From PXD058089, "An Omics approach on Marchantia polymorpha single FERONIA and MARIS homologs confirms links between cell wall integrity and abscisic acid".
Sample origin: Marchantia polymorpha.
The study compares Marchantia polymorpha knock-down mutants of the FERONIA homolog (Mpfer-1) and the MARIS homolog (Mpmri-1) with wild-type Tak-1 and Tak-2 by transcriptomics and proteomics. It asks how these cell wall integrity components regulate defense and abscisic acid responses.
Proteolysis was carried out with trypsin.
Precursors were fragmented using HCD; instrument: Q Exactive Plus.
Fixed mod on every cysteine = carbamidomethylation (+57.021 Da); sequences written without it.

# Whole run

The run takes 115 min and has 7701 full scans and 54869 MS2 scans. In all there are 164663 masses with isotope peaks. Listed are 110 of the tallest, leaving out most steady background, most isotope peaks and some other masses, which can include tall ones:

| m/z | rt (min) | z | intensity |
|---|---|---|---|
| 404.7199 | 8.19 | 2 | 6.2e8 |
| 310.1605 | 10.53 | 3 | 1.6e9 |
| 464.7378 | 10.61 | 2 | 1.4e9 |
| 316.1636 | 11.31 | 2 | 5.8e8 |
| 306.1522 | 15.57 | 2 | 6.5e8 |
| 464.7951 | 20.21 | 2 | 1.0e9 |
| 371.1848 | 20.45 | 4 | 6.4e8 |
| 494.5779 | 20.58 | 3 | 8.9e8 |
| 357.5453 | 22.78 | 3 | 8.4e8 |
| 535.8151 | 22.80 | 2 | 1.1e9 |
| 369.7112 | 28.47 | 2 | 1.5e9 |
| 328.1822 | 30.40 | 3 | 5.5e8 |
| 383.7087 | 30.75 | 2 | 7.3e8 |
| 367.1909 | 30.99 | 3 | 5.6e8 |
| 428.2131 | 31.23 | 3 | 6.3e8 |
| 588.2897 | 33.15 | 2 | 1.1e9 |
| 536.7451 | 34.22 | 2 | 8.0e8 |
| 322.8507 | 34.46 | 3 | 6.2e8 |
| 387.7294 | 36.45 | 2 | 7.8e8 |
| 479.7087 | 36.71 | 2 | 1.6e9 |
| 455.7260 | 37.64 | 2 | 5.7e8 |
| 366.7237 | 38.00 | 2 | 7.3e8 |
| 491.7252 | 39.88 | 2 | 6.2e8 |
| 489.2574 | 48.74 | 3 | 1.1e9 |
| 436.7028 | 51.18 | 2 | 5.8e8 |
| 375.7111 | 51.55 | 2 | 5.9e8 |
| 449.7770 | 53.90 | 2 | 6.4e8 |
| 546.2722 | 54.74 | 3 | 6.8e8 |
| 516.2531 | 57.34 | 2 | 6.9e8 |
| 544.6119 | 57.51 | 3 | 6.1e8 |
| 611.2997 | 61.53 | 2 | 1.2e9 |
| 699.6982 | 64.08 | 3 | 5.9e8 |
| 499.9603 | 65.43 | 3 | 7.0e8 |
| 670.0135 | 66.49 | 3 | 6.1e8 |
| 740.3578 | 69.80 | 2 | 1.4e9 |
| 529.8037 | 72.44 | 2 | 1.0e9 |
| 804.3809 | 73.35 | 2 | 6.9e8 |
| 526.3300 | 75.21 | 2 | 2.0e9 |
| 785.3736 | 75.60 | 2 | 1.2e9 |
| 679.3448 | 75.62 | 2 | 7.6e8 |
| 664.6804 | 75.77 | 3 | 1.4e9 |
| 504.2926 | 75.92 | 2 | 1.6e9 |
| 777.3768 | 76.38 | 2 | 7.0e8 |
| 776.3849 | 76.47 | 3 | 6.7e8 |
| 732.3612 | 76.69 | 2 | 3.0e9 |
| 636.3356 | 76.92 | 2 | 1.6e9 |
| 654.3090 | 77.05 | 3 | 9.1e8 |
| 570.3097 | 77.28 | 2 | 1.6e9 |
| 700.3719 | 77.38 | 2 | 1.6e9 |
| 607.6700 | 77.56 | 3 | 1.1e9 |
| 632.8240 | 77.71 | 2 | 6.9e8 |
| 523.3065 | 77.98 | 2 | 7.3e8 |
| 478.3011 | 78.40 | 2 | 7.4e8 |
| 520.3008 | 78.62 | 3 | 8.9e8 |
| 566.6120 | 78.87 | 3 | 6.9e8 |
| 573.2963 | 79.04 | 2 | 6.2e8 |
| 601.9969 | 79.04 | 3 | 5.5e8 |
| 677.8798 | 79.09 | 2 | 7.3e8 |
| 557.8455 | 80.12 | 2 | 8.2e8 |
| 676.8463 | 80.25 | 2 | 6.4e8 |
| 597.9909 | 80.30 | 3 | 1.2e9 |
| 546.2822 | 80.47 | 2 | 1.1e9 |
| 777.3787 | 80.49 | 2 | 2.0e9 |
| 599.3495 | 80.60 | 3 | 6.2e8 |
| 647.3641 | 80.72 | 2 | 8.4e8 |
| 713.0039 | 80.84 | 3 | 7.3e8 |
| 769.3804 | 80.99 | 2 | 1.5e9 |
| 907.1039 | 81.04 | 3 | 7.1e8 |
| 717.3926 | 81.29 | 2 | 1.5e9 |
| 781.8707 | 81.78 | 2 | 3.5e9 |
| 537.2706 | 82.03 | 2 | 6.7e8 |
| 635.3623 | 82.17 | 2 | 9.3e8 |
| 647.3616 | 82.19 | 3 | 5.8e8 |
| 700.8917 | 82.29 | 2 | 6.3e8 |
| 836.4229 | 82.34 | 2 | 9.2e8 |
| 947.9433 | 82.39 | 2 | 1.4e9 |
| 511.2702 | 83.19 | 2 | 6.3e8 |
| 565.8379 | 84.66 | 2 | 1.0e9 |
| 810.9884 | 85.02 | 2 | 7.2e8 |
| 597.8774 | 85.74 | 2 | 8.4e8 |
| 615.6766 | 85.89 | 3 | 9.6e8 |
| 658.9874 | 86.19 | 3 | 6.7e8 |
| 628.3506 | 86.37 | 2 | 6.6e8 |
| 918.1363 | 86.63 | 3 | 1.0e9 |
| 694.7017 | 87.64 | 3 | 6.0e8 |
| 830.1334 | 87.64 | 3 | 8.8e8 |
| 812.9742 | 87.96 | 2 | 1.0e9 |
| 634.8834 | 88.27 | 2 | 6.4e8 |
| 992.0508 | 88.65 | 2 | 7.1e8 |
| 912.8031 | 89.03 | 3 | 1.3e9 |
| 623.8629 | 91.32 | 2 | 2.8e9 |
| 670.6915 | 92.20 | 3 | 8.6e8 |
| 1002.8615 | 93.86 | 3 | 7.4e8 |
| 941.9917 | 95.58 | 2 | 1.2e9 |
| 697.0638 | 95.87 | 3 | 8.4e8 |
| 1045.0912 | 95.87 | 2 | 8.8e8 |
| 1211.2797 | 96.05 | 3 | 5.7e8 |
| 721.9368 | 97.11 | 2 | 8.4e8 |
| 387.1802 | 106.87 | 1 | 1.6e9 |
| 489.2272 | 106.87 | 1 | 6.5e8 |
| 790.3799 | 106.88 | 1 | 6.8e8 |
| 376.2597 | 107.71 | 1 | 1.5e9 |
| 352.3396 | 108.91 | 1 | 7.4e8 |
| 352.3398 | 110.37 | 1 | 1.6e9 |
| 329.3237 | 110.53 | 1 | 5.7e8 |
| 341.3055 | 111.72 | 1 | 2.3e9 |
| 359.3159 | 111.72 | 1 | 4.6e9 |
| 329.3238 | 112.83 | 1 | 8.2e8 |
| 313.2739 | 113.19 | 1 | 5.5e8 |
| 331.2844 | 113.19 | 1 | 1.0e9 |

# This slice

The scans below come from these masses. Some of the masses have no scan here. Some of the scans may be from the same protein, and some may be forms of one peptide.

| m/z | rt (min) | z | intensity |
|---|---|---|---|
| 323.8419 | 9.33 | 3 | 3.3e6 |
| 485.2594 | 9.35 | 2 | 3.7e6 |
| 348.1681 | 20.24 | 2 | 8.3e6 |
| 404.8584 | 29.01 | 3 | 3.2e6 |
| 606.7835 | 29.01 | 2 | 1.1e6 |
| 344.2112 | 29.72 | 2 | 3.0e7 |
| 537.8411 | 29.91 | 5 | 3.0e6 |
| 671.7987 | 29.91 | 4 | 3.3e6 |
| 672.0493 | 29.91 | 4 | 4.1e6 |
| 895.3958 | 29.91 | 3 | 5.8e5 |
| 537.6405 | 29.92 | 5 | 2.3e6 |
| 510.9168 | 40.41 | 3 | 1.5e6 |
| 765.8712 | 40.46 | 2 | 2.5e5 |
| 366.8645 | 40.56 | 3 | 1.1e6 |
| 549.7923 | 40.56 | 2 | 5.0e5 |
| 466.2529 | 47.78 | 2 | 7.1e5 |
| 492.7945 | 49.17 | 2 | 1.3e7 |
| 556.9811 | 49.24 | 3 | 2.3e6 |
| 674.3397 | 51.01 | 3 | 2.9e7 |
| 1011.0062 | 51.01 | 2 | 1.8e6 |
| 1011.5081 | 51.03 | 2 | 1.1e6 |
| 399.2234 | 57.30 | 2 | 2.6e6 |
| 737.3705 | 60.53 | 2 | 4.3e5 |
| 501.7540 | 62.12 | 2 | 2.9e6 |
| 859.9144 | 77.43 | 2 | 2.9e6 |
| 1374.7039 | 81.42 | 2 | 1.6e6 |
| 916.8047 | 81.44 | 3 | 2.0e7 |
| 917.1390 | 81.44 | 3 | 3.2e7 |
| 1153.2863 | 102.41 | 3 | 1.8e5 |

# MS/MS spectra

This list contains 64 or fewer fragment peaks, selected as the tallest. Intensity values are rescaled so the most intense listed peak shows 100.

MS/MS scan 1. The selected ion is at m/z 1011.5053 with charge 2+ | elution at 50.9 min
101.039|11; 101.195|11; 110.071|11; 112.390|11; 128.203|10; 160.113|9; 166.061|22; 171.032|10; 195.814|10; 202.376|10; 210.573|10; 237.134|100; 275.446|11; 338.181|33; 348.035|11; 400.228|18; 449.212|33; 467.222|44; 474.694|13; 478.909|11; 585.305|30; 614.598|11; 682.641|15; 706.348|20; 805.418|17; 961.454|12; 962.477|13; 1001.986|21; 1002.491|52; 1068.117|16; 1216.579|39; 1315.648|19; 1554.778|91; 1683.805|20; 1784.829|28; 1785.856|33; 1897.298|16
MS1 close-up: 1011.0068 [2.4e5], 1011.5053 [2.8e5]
Best hit: VHTEPAAVSLSSAADNAPQR isolated at M+1
How sure: fairly confident
Interpreted peaks: 110.071: immonium H; 237.134: b2; 338.181: b3; 400.228: y3; 449.212: b4-H2O; 467.222: b4; 585.305: y5; 706.348: b7; 805.418: b8; 961.454: y19(2+); 1001.986: precursor-H2O(2+); 1002.491: precursor-NH3(2+); 1216.579: y12; 1315.648: y13; 1554.778: y16; 1683.805: y17

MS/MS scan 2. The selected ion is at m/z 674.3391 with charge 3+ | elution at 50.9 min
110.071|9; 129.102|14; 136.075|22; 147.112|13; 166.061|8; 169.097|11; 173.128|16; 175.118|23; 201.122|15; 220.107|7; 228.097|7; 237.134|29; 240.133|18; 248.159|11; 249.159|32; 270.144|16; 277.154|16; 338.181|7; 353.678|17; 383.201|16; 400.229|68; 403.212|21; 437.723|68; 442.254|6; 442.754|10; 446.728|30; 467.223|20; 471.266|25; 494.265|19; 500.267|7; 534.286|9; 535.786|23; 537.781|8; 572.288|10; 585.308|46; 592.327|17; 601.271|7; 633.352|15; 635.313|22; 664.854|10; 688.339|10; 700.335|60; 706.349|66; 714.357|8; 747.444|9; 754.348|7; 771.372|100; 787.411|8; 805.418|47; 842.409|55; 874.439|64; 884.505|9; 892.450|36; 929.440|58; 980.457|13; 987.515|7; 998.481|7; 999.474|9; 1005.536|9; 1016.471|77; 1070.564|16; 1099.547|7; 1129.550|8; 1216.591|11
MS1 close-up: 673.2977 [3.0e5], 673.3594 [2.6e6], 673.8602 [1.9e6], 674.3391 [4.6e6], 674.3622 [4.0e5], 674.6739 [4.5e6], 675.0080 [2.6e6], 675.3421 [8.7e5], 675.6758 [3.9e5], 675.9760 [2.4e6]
Best hit: VHTEPAAVSLSSAADNAPQR
How sure: confident
Interpreted peaks: 110.071: immonium H; 169.097: int PA; 173.128: int SL-CO; 175.118: y1; 201.122: int SL; 237.134: b2; 240.133: int PAA; 338.181: b3; 353.678: b7(2+); 383.201: y3-NH3; 400.229: y3; 403.212: b8(2+); 437.723: b9-H2O(2+); 446.728: b9(2+); 467.223: b4; 471.266: y4; 494.265: b10-H2O(2+); 537.781: b11-H2O(2+); 585.308: y5; 635.313: b6; 688.339: b7-H2O; 700.335: y6; 706.349: b7; 754.348: y7-NH3; 771.372: y7; 787.411: b8-H2O; 805.418: b8; 842.409: y8; 874.439: b9-H2O; 892.450: b9; 929.440: y9; 987.515: b10-H2O; 1005.536: b10; 1016.471: y10; 1129.550: y11; 1216.591: y12

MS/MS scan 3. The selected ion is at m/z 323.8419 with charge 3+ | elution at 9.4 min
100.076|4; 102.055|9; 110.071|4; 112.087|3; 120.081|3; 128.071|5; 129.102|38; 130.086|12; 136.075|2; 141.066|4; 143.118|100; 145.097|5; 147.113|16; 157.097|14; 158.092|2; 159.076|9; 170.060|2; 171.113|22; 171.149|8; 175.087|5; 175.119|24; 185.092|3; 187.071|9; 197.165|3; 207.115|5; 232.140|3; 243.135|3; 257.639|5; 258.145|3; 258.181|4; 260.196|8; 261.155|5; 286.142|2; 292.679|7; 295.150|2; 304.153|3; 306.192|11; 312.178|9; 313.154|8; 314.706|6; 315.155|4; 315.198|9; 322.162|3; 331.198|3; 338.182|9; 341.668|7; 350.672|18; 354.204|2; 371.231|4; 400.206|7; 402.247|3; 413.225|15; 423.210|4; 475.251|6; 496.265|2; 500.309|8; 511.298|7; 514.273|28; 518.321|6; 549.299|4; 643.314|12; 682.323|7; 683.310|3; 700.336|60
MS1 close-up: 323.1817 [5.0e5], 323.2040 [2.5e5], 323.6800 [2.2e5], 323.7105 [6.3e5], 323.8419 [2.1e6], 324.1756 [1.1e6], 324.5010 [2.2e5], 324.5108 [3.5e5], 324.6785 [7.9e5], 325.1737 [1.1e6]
Best hit: AVVGETTHR
How sure: confident
Interpreted peaks: 102.055: immonium E; 110.071: immonium H; 112.087: immonium R-NH3; 129.102: int VG-CO; 143.118: a2; 157.097: int VG; 158.092: y1-NH3; 159.076: int GE-CO; 171.113: b2; 175.119: y1; 187.071: int GE; 207.115: y3(2+); 257.639: y4(2+); 286.142: int VGE; 295.150: y2-NH3; 312.178: y2; 313.154: y5-H2O(2+); 322.162: y5(2+); 341.668: y6-H2O(2+); 350.672: y6(2+); 400.206: y7(2+); 413.225: y3; 496.265: y4-H2O; 514.273: y4; 643.314: y5; 682.323: y6-H2O; 683.310: y6-NH3; 700.336: y6

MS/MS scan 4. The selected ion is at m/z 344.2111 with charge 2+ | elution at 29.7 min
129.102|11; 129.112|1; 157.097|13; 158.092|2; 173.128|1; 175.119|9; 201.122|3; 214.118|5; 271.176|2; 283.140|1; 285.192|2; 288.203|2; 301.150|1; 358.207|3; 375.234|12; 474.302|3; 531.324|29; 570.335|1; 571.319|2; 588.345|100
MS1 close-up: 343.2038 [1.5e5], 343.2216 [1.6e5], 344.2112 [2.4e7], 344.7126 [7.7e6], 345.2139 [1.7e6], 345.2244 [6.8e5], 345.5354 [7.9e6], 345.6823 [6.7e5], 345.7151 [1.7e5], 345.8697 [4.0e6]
Best hit: VGGVSLR
How sure: confident
Interpreted peaks: 129.102: a2; 129.112: immonium R; 157.097: b2; 158.092: y1-NH3; 173.128: int SL-CO; 175.119: y1; 201.122: int SL; 214.118: b3; 271.176: y2-NH3; 288.203: y2; 301.150: int GGVS; 358.207: y3-NH3; 375.234: y3; 474.302: y4; 531.324: y5; 570.335: y6-H2O; 571.319: y6-NH3; 588.345: y6

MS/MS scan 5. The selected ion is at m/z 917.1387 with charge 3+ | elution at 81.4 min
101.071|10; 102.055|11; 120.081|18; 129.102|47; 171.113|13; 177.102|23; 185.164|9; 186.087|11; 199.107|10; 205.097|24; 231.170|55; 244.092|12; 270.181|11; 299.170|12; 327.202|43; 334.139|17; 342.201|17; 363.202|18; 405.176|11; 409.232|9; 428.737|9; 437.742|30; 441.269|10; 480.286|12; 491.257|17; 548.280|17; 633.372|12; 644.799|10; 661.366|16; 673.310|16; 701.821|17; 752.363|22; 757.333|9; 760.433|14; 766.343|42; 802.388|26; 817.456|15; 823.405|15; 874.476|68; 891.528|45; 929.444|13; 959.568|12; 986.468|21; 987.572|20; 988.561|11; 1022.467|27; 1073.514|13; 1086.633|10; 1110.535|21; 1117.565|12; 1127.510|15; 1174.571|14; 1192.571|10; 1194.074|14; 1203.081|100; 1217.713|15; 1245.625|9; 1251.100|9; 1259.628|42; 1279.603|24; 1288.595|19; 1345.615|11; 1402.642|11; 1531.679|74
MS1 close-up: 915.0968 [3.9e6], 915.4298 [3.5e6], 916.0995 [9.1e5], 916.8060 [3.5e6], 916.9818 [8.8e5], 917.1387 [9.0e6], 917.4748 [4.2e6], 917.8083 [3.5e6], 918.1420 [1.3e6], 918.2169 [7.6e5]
Best hit: GFEAPLHAYSGSAGGEPTKPPPAQGLVL isolated at M+1
How sure: confident
Interpreted peaks: 101.071: immonium Q; 102.055: immonium E; 120.081: immonium F; 171.113: int GL; 177.102: a2; 186.087: int QG; 199.107: int PT; 205.097: b2; 231.170: y2; 244.092: int GGE; 270.181: int GLV; 299.170: int QGL; 327.202: int PTK; 334.139: b3; 363.202: int PPPA; 405.176: b4; 491.257: int PPPAQ; 548.280: int PPPAQG; 644.799: b13(2+); 673.310: b14(2+); 701.821: b15(2+); 752.363: b7; 757.333: b16-H2O(2+); 766.343: b16(2+); 823.405: b8; 891.528: y9; 929.444: b19(2+); 986.468: b9; 1073.514: b10; 1110.535: b23(2+); 1174.571: b24(2+); 1194.074: b25-H2O(2+); 1203.081: b25(2+); 1217.713: y12; 1251.100: b26-NH3(2+); 1259.628: b26(2+); 1288.595: b13; 1345.615: b14; 1402.642: b15; 1531.679: b16

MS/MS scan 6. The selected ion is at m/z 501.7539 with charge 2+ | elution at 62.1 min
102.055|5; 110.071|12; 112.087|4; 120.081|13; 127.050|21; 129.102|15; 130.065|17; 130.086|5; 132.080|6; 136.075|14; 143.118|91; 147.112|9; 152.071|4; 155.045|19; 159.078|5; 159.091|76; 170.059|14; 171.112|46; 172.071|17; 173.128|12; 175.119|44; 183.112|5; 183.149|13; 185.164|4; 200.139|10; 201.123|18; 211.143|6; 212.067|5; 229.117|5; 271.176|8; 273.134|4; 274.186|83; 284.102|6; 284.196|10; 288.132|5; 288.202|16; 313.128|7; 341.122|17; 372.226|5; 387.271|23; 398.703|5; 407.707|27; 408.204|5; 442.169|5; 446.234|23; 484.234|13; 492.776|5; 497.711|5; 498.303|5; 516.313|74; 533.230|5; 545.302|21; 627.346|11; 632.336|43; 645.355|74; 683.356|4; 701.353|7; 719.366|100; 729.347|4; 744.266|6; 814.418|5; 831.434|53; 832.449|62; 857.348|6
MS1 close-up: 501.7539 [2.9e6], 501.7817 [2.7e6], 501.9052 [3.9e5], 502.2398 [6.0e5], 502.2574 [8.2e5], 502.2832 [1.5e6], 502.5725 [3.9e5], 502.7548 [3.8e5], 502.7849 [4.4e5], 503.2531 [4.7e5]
Best hit: GNWEEVIR
How sure: confident
Interpreted peaks: 102.055: immonium E; 112.087: immonium R-NH3; 155.045: b2-NH3; 159.091: immonium W; 172.071: b2; 175.119: y1; 271.176: y2-NH3; 288.202: y2; 341.122: b3-NH3; 387.271: y3; 407.707: y6-NH3(2+); 498.303: y4-H2O; 516.313: y4; 627.346: y5-H2O; 645.355: y5; 831.434: y6

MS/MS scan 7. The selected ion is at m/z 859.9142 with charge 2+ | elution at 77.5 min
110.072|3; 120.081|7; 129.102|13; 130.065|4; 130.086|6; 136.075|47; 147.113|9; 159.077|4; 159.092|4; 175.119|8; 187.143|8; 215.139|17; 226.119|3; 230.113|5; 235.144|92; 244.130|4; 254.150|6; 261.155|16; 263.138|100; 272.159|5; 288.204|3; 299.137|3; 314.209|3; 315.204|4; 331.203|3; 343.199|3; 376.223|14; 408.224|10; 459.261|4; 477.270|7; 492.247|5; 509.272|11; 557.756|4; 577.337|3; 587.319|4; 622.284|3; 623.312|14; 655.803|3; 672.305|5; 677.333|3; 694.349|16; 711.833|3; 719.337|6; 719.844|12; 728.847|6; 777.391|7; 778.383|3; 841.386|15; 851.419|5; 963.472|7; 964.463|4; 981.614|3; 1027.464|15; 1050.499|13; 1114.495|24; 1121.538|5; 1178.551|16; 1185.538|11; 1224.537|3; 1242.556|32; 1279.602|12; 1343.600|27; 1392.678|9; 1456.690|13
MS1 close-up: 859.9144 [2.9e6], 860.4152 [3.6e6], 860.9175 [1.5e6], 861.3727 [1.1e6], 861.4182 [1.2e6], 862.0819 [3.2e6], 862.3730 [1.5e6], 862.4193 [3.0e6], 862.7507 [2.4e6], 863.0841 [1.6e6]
Best hit: YVLTGASWM(ox)ANTFNK
How sure: confident
Interpreted peaks: 120.081: immonium F; 129.102: y1-H2O; 130.086: y1-NH3; 136.075: immonium Y; 147.113: y1; 159.077: int TG; 159.092: immonium W; 187.143: int LT-CO; 215.139: int LT; 230.113: int TGA; 235.144: a2; 244.130: y2-NH3; 254.150: int LTG-H2O; 261.155: y2; 263.138: b2; 272.159: int LTG; 314.209: int VLT; 343.199: int LTGA; 376.223: b3; 408.224: y3; 459.261: b4-H2O; 477.270: b4; 492.247: y4-NH3; 509.272: y4; 557.756: y9(2+); 587.319: b6-H2O; 623.312: y5; 672.305: y12(2+); 694.349: y6; 719.844: y13-H2O(2+); 728.847: y13(2+); 777.391: y7-CH4SO; 778.383: y14(2+); 841.386: y7; 963.472: y8-CH4SO; 1027.464: y8; 1050.499: y9-CH4SO; 1114.495: y9; 1121.538: y10-CH4SO; 1178.551: y11-CH4SO; 1185.538: y10; 1224.537: y11-H2O; 1242.556: y11; 1279.602: y12-CH4SO; 1343.600: y12; 1456.690: y13

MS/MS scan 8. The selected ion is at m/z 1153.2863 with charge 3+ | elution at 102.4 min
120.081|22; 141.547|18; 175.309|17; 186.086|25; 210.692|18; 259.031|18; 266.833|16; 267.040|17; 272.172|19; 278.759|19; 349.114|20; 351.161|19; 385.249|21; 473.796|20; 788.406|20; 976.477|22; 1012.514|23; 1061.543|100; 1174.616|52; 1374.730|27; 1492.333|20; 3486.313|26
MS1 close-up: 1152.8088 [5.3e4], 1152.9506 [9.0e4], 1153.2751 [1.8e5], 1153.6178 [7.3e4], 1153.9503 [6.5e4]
Best hit: NADALETALLLSGATIVDQSVSIIPMEGYVLPR isolated at M+1
How sure: tentative
Interpreted peaks: 186.086: b2; 272.172: y2; 385.249: y3; 1012.514: b10; 1061.543: y9; 1174.616: y10; 1374.730: y12

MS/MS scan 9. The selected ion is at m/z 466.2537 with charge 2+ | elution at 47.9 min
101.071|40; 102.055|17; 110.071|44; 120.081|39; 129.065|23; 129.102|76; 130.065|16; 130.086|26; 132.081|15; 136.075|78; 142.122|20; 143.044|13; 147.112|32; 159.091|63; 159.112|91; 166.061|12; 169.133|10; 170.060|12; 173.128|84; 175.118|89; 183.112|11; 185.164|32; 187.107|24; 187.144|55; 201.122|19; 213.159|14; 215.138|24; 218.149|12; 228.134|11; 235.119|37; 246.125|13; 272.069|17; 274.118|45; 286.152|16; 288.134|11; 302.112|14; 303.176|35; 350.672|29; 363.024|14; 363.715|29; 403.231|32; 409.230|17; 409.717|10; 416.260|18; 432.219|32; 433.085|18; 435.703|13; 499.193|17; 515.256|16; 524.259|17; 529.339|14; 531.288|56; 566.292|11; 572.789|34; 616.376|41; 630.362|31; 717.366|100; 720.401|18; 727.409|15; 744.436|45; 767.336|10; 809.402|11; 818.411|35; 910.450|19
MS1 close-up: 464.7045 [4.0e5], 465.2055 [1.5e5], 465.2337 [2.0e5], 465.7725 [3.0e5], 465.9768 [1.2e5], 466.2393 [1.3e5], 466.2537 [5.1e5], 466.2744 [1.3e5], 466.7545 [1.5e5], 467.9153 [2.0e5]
Best hit: LTWVEQR
How sure: confident
Interpreted peaks: 101.071: immonium Q; 102.055: immonium E; 159.091: immonium W; 175.118: y1; 187.144: a2; 215.138: b2; 286.152: y2-NH3; 303.176: y2; 350.672: y5-NH3(2+); 409.717: y6(2+); 432.219: y3; 531.288: y4; 717.366: y5; 818.411: y6

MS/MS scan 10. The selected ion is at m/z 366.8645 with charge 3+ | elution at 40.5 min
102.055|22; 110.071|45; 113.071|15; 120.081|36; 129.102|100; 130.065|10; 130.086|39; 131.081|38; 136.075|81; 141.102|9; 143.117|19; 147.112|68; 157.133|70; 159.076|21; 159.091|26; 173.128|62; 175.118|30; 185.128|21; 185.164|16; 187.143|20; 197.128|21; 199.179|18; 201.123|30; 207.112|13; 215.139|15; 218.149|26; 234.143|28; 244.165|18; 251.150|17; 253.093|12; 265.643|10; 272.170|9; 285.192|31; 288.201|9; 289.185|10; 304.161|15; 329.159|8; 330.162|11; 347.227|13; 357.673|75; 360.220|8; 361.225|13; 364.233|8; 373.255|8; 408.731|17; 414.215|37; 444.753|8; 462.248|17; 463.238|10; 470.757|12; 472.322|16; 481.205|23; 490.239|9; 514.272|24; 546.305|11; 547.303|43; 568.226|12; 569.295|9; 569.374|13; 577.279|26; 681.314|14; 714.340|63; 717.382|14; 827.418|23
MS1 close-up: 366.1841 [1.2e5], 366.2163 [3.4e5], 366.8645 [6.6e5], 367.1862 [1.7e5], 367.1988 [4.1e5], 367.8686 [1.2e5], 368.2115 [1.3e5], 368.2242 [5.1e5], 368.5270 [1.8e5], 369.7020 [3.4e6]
Best hit: ASLLHDDLSK
How sure: confident
Interpreted peaks: 110.071: immonium H; 129.102: y1-H2O; 130.086: y1-NH3; 131.081: a2; 147.112: y1; 159.076: b2; 234.143: y2; 244.165: a3; 347.227: y3; 357.673: y6(2+); 364.233: int LLH; 414.215: y7(2+); 470.757: y8(2+); 481.205: int LHDD; 514.272: y9(2+); 577.279: y5; 714.340: y6; 827.418: y7

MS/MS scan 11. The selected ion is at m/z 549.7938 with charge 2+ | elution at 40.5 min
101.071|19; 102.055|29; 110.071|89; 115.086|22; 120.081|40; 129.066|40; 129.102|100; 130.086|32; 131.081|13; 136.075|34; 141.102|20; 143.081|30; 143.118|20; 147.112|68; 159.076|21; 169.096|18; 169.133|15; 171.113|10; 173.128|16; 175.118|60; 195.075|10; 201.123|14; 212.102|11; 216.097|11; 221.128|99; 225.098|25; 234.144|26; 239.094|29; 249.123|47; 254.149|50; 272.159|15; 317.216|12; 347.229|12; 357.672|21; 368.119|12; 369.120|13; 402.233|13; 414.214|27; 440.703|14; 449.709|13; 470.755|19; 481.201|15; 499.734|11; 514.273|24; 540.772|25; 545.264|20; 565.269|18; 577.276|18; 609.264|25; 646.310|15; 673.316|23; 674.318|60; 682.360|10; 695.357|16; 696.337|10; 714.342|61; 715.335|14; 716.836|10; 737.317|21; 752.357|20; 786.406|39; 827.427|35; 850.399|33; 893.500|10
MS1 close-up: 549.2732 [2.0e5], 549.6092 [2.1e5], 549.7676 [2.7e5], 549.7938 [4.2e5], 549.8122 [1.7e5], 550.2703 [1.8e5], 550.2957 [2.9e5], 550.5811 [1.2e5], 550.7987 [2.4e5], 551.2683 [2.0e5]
Same neutral mass as scan 10, in a different charge state and at about the same time. Shared peaks include that scan's y3, y5, y6, y6(2+), y7, y7(2+), y8(2+) and y9(2+).
Best hit: ASLLHDDLSK
How sure: confident
Interpreted peaks: 110.071: immonium H; 129.102: y1-H2O; 130.086: y1-NH3; 131.081: a2; 147.112: y1; 159.076: b2; 234.144: y2; 254.149: b3-H2O; 272.159: b3; 347.229: y3; 357.672: y6(2+); 368.119: int HDD; 414.214: y7(2+); 470.755: y8(2+); 481.201: int LHDD; 514.273: y9(2+); 577.276: y5; 696.337: y6-H2O; 714.342: y6; 752.357: b7; 827.427: y7

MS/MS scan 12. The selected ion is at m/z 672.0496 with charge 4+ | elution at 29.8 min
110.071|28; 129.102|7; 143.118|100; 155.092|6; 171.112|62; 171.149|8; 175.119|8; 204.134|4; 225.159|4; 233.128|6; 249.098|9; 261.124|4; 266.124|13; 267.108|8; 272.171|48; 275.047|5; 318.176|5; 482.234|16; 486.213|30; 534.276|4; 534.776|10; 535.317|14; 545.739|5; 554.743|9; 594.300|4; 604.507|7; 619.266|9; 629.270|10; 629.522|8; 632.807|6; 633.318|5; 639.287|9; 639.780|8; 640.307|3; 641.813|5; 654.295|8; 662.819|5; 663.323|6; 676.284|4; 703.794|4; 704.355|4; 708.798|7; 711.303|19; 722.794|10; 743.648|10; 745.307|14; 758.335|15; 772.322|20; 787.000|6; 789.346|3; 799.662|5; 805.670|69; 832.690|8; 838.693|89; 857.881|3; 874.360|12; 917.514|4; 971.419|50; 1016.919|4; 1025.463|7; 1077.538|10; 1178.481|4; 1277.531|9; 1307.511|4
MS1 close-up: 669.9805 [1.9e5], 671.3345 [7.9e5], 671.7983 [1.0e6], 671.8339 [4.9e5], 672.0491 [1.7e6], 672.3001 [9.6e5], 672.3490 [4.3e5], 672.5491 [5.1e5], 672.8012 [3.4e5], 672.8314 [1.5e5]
Best hit: AVVGETTHREDHDEHPYGGDGYSR isolated at M+1
How sure: confident
Interpreted peaks: 110.071: immonium H; 143.118: a2; 171.112: b2; 175.119: y1; 233.128: int PY-CO; 249.098: int EH-H2O; 261.124: int PY; 267.108: int EH; 482.234: y4; 486.213: y9(2+); 545.739: y10-H2O(2+); 554.743: y10(2+); 604.507: y21(4+); 619.266: y11(2+); 629.270: y22(4+); 629.522: y22(4+) isotope; 676.284: y17(3+); 711.303: y7; 743.648: y19(3+); 745.307: y13(2+); 805.670: y21(3+); 838.693: y22(3+); 874.360: y8; 971.419: y9

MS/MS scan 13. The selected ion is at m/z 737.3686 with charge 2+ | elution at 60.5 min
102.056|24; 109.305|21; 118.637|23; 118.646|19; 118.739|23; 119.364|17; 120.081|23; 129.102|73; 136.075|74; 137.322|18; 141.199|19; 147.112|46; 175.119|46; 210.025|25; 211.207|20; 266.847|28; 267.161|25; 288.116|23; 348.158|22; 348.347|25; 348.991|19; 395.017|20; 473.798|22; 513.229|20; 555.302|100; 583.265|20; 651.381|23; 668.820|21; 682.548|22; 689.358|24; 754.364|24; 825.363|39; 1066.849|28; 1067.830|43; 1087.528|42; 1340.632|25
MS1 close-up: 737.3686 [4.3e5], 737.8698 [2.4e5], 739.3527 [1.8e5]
Best hit: no reliable match

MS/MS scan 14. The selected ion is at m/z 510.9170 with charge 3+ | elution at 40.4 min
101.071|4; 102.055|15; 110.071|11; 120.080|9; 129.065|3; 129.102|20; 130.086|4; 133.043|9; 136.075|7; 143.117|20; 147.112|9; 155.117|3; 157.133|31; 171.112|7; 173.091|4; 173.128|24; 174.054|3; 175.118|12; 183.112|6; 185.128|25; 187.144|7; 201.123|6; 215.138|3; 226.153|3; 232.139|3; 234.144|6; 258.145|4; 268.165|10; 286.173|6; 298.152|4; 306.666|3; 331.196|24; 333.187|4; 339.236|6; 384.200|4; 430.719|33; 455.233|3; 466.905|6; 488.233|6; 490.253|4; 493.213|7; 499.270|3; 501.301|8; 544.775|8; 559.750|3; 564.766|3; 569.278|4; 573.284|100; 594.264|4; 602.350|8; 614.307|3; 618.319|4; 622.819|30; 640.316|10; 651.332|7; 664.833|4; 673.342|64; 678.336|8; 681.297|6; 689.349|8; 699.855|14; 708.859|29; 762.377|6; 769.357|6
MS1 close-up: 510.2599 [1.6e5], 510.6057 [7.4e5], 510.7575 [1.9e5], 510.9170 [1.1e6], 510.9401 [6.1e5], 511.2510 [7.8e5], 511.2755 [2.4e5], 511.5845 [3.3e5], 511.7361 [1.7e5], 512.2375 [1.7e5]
Best hit: FVHANAECTGLPSK
How sure: confident
Interpreted peaks: 102.055: immonium E; 110.071: immonium H; 120.080: immonium F; 129.102: y1-H2O; 130.086: y1-NH3; 133.043: immonium C(cam); 147.112: y1; 234.144: y2; 331.196: y3; 384.200: b3; 455.233: b4; 501.301: y5; 569.278: b5; 602.350: y6; 640.316: b6; 762.377: y7; 769.357: b7

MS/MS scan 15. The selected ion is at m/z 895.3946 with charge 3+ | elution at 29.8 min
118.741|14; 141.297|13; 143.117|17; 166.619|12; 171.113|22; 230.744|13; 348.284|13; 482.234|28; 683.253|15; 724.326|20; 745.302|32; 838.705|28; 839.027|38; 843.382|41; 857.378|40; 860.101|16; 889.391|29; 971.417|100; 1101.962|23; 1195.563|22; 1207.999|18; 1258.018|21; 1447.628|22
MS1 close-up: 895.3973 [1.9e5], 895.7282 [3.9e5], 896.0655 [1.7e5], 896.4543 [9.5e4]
Best hit: AVVGETTHREDHDEHPYGGDGYSR
How sure: fairly confident
Interpreted peaks: 143.117: a2; 171.113: b2; 482.234: y4; 724.326: b13(2+); 745.302: y13(2+); 857.378: b15(2+); 889.391: precursor-H2O(3+); 971.417: y9; 1101.962: b20(2+); 1195.563: b11; 1207.999: y21(2+); 1447.628: b13

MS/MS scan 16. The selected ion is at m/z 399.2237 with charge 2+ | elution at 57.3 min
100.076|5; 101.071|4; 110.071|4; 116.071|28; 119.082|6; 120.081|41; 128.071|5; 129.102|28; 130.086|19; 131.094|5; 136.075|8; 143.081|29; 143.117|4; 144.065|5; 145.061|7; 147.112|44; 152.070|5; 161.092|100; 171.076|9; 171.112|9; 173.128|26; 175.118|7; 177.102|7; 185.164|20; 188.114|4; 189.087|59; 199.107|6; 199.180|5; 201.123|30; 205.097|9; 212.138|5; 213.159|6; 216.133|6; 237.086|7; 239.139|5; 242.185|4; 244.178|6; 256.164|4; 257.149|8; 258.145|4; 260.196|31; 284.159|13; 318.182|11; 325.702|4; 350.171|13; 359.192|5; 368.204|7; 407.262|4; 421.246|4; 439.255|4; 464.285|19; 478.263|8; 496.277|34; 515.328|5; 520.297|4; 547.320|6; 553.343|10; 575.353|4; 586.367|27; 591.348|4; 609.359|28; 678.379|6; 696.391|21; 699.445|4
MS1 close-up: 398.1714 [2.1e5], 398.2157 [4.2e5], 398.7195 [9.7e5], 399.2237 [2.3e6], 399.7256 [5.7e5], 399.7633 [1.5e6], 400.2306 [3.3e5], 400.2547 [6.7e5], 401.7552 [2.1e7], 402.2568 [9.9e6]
Best hit: unknown

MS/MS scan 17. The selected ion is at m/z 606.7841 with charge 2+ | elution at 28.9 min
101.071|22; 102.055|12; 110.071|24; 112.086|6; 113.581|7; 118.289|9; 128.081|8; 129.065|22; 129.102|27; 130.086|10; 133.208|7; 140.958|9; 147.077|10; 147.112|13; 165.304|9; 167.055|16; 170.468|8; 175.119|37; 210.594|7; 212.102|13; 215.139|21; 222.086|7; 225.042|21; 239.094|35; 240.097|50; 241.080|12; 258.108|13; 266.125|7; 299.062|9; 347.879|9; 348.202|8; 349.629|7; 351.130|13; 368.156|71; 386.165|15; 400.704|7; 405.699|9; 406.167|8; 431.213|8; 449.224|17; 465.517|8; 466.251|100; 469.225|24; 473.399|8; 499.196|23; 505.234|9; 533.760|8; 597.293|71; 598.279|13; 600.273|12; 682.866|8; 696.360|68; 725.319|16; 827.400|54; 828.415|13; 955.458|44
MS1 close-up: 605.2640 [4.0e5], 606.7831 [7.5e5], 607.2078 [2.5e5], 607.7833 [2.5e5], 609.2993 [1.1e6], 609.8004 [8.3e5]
Best hit: EQQMVMPGHR
How sure: confident
Interpreted peaks: 101.071: immonium Q; 102.055: a1; 110.071: immonium H; 112.086: immonium R-NH3; 175.119: y1; 240.097: b2-H2O; 241.080: b2-NH3; 258.108: b2; 368.156: b3-H2O; 386.165: b3; 449.224: y4-NH3; 466.251: y4; 499.196: b4-H2O; 597.293: y5; 696.360: y6; 827.400: y7; 955.458: y8

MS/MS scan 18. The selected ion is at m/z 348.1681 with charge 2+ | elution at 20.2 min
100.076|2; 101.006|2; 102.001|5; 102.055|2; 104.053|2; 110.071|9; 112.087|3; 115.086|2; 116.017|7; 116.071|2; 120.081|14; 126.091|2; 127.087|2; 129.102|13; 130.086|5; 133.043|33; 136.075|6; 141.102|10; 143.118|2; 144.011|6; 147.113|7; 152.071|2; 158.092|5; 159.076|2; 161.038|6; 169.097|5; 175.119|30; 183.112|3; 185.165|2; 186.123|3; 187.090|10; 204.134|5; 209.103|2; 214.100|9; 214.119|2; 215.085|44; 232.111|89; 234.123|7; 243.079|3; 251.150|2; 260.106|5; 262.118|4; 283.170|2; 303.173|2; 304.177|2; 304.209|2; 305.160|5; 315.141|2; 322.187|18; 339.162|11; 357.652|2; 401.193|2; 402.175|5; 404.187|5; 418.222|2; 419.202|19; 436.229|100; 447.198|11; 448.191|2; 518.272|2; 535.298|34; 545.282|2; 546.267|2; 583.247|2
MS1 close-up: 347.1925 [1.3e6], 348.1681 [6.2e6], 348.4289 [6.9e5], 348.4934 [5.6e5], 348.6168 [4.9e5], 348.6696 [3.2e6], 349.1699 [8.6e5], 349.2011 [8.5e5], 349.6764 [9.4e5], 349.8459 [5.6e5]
Best hit: no reliable match

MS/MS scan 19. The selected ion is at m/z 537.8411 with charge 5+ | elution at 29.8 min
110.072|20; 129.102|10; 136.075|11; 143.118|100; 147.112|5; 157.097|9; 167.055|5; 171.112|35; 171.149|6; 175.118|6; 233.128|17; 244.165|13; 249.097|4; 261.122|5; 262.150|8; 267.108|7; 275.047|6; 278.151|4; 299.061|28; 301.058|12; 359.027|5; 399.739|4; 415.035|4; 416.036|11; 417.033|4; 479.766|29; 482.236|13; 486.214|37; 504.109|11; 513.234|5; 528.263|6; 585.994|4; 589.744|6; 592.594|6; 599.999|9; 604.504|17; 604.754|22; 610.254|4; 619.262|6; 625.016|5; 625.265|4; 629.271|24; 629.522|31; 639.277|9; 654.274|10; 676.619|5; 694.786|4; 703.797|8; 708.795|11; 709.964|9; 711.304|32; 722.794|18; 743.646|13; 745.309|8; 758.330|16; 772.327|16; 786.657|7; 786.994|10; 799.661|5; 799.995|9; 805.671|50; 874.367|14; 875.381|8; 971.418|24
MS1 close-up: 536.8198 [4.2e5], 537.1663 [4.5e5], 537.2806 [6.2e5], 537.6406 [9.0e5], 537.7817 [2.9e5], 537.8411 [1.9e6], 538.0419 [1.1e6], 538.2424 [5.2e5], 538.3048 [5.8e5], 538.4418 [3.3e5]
Best hit: AVVGETTHREDHDEHPYGGDGYSR isolated at M+1
How sure: confident
Interpreted peaks: 110.072: immonium H; 129.102: int VG-CO; 136.075: immonium Y; 143.118: a2; 157.097: int VG; 171.112: b2; 175.118: y1; 233.128: int PY-CO; 249.097: int EH-H2O; 261.122: int PY; 262.150: y2; 267.108: int EH; 482.236: y4; 486.214: y9(2+); 610.254: y11-H2O(2+); 619.262: y11(2+); 709.964: y18(3+); 711.304: y7; 743.646: y19(3+); 745.309: y13(2+); 786.657: y20(3+); 786.994: y20(3+) isotope; 805.671: y21(3+); 874.367: y8; 971.418: y9

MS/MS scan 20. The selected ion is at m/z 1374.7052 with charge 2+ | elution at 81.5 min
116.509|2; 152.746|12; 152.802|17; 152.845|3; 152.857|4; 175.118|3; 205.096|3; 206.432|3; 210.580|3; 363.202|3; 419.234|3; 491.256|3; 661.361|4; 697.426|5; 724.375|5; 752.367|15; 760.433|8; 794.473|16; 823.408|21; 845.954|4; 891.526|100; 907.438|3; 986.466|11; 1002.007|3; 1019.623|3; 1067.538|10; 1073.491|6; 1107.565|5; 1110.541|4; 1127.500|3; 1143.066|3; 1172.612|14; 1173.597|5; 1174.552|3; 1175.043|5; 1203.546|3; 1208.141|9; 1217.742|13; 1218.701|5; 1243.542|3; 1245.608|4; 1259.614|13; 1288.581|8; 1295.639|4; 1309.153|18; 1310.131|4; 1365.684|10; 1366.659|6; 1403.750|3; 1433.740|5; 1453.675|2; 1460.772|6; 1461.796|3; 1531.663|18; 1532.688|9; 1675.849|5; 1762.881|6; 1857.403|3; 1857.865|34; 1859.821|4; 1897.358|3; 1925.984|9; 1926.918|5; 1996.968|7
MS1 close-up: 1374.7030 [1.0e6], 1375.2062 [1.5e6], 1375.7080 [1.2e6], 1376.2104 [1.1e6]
Best hit: GFEAPLHAYSGSAGGEPTKPPPAQGLVL
How sure: confident
Interpreted peaks: 205.096: b2; 363.202: int PPPA; 419.234: int APLH; 491.256: int PPPAQ; 697.426: y7; 724.375: a7; 752.367: b7; 794.473: y8; 823.408: b8; 891.526: y9; 986.466: b9; 1019.623: y10; 1067.538: y22(2+); 1073.491: b10; 1110.541: b23(2+); 1172.612: y24(2+); 1174.552: b24(2+); 1208.141: y25(2+); 1217.742: y12; 1259.614: b26(2+); 1288.581: b13; 1309.153: b27(2+); 1365.684: precursor-H2O(2+); 1531.663: b16; 1857.865: b19; 1925.984: y20

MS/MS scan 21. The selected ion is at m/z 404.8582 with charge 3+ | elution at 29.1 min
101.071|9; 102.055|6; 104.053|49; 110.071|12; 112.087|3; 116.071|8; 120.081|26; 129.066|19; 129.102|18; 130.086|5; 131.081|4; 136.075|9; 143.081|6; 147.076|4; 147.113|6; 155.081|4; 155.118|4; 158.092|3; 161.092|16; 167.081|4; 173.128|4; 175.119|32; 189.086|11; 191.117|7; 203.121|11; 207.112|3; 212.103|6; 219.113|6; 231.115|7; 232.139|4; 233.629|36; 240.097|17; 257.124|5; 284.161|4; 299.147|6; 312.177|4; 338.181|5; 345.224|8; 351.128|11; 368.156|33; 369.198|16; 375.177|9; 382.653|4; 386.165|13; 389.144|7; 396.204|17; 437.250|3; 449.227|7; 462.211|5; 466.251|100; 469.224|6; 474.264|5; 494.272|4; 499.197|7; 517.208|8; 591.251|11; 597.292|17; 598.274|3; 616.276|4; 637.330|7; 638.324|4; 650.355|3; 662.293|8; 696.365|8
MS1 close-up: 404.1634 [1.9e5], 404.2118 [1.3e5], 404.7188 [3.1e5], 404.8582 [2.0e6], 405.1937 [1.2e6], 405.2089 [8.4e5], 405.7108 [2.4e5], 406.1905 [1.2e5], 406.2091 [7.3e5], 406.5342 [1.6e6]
Same neutral mass as scan 17, at another charge and at about the same time. The peaks in common include that scan's b3, y1, y4, y5 and y6.
Best hit: EQQMVMPGHR
How sure: confident
Interpreted peaks: 101.071: immonium Q; 102.055: a1; 104.053: immonium M; 110.071: immonium H; 112.087: immonium R-NH3; 155.081: int PG; 158.092: y1-NH3; 175.119: y1; 203.121: int MV-CO; 231.115: int MV; 233.629: y4(2+); 240.097: b2-H2O; 257.124: int QQ; 299.147: y5(2+); 312.177: y2; 368.156: b3-H2O; 369.198: y3; 386.165: b3; 449.227: y4-NH3; 466.251: y4; 499.197: b4-H2O; 517.208: b4; 597.292: y5; 616.276: b5; 696.365: y6

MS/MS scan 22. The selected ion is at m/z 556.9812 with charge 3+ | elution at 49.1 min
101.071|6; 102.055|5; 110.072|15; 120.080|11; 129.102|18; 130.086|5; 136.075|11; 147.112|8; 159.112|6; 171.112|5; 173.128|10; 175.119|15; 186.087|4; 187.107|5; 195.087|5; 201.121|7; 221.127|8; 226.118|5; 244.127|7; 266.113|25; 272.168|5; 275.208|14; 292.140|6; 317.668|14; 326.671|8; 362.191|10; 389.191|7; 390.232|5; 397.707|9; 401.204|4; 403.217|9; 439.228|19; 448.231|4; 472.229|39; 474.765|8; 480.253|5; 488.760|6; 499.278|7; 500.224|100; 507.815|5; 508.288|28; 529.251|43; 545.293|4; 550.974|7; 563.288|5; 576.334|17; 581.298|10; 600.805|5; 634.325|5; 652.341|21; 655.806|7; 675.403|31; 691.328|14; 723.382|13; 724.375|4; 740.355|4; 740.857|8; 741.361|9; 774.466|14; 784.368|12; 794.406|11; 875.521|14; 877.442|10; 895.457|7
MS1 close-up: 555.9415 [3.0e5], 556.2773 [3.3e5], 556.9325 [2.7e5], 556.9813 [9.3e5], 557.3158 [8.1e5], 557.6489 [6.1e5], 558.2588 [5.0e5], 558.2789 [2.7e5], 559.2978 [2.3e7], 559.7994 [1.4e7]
Best hit: HGLTATAAATVVSVDKK
How sure: confident
Interpreted peaks: 110.072: immonium H; 129.102: y1-H2O; 130.086: y1-NH3; 147.112: y1; 187.107: y3-NH3(2+); 195.087: b2; 226.118: int ATA-H2O; 244.127: int ATA; 275.208: y2; 317.668: b7-H2O(2+); 326.671: b7(2+); 362.191: b8(2+); 390.232: y3; 397.707: b9(2+); 439.228: b10-H2O(2+); 448.231: b10(2+); 480.253: b5; 488.760: b11-H2O(2+); 550.974: precursor-H2O(3+); 563.288: b6-H2O; 576.334: y5; 581.298: b6; 634.325: b7-H2O; 652.341: b7; 675.403: y6; 723.382: b8; 774.466: y7; 794.406: b9; 875.521: y8; 877.442: b10-H2O; 895.457: b10

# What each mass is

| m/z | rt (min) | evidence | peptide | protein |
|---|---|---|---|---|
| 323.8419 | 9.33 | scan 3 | AVVGETTHR | RRM domain-containing protein (A0AAF6AYR1) |
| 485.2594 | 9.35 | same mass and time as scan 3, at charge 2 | AVVGETTHR | RRM domain-containing protein (A0AAF6AYR1) |
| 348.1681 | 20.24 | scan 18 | not assigned | - |
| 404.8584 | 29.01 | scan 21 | EQQMVMPGHR | Translocon Sec61/SecY plug domain-containing protein (A0A176VKI9) |
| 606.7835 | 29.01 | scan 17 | EQQMVMPGHR | Translocon Sec61/SecY plug domain-containing protein (A0A176VKI9) |
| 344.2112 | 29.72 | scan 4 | VGGVSLR | RRM domain-containing protein (A0AAF6AYR1) |
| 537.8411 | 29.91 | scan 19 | AVVGETTHREDHDEHPYGGDGYSR isolated at M+1 | RRM domain-containing protein (A0AAF6AYR1) |
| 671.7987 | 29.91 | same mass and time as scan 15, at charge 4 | AVVGETTHREDHDEHPYGGDGYSR | RRM domain-containing protein (A0AAF6AYR1) |
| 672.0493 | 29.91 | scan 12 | AVVGETTHREDHDEHPYGGDGYSR isolated at M+1 | RRM domain-containing protein (A0AAF6AYR1) |
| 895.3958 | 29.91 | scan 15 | AVVGETTHREDHDEHPYGGDGYSR | RRM domain-containing protein (A0AAF6AYR1) |
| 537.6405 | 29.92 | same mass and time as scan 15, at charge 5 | AVVGETTHREDHDEHPYGGDGYSR | RRM domain-containing protein (A0AAF6AYR1) |
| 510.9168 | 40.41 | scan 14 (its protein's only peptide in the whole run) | FVHANAECTGLPSK | Methyltransferase domain-containing protein (A0AAF6AU05) (rests on one peptide) |
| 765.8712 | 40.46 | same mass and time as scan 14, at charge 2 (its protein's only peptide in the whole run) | FVHANAECTGLPSK | Methyltransferase domain-containing protein (A0AAF6AU05) (rests on one peptide) |
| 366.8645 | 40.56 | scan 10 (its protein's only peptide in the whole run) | ASLLHDDLSK | Uncharacterized protein (A0A176VKR0) (rests on one peptide) |
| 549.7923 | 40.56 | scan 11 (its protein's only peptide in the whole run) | ASLLHDDLSK | Uncharacterized protein (A0A176VKR0) (rests on one peptide) |
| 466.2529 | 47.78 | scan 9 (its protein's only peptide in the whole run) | LTWVEQR | ARM repeat N-terminal plant domain-containing protein (A0A176VJL1) (rests on one peptide) |
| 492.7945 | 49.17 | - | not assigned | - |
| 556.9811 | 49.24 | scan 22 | HGLTATAAATVVSVDKK | RRM domain-containing protein (A0AAF6AYR1) |
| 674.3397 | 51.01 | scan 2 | VHTEPAAVSLSSAADNAPQR | RRM domain-containing protein (A0AAF6AYR1) |
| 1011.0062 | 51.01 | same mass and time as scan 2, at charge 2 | VHTEPAAVSLSSAADNAPQR | RRM domain-containing protein (A0AAF6AYR1) |
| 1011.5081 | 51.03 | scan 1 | VHTEPAAVSLSSAADNAPQR isolated at M+1 | RRM domain-containing protein (A0AAF6AYR1) |
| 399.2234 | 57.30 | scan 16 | not assigned | - |
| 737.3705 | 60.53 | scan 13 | not assigned | - |
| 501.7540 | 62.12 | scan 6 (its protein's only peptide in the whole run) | GNWEEVIR | Cell division cycle protein 123 (A0AAF6B2L0) (rests on one peptide) |
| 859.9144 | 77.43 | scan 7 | YVLTGASWM(ox)ANTFNK | RRM domain-containing protein (A0AAF6AYR1) |
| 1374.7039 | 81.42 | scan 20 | GFEAPLHAYSGSAGGEPTKPPPAQGLVL | RRM domain-containing protein (A0AAF6AYR1) |
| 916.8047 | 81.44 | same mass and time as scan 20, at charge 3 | GFEAPLHAYSGSAGGEPTKPPPAQGLVL | RRM domain-containing protein (A0AAF6AYR1) |
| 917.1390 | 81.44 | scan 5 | GFEAPLHAYSGSAGGEPTKPPPAQGLVL isolated at M+1 | RRM domain-containing protein (A0AAF6AYR1) |
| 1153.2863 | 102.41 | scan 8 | NADALETALLLSGATIVDQSVSIIPMEGYVLPR isolated at M+1 (uncertain) | RRM domain-containing protein (A0AAF6AYR1), if the peptide is right |

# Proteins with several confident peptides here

- Scans 1, 2, 3, 4, 5, 7, 12, 15, 19, 20 and 22: 7 peptides of RRM domain-containing protein (Mp_3g08610, A0AAF6AYR1). These scans cover residues 8-14, 134-150, 204-218, 234-277 and 283-310 of its 310 residues. Scan 8 may belong here too.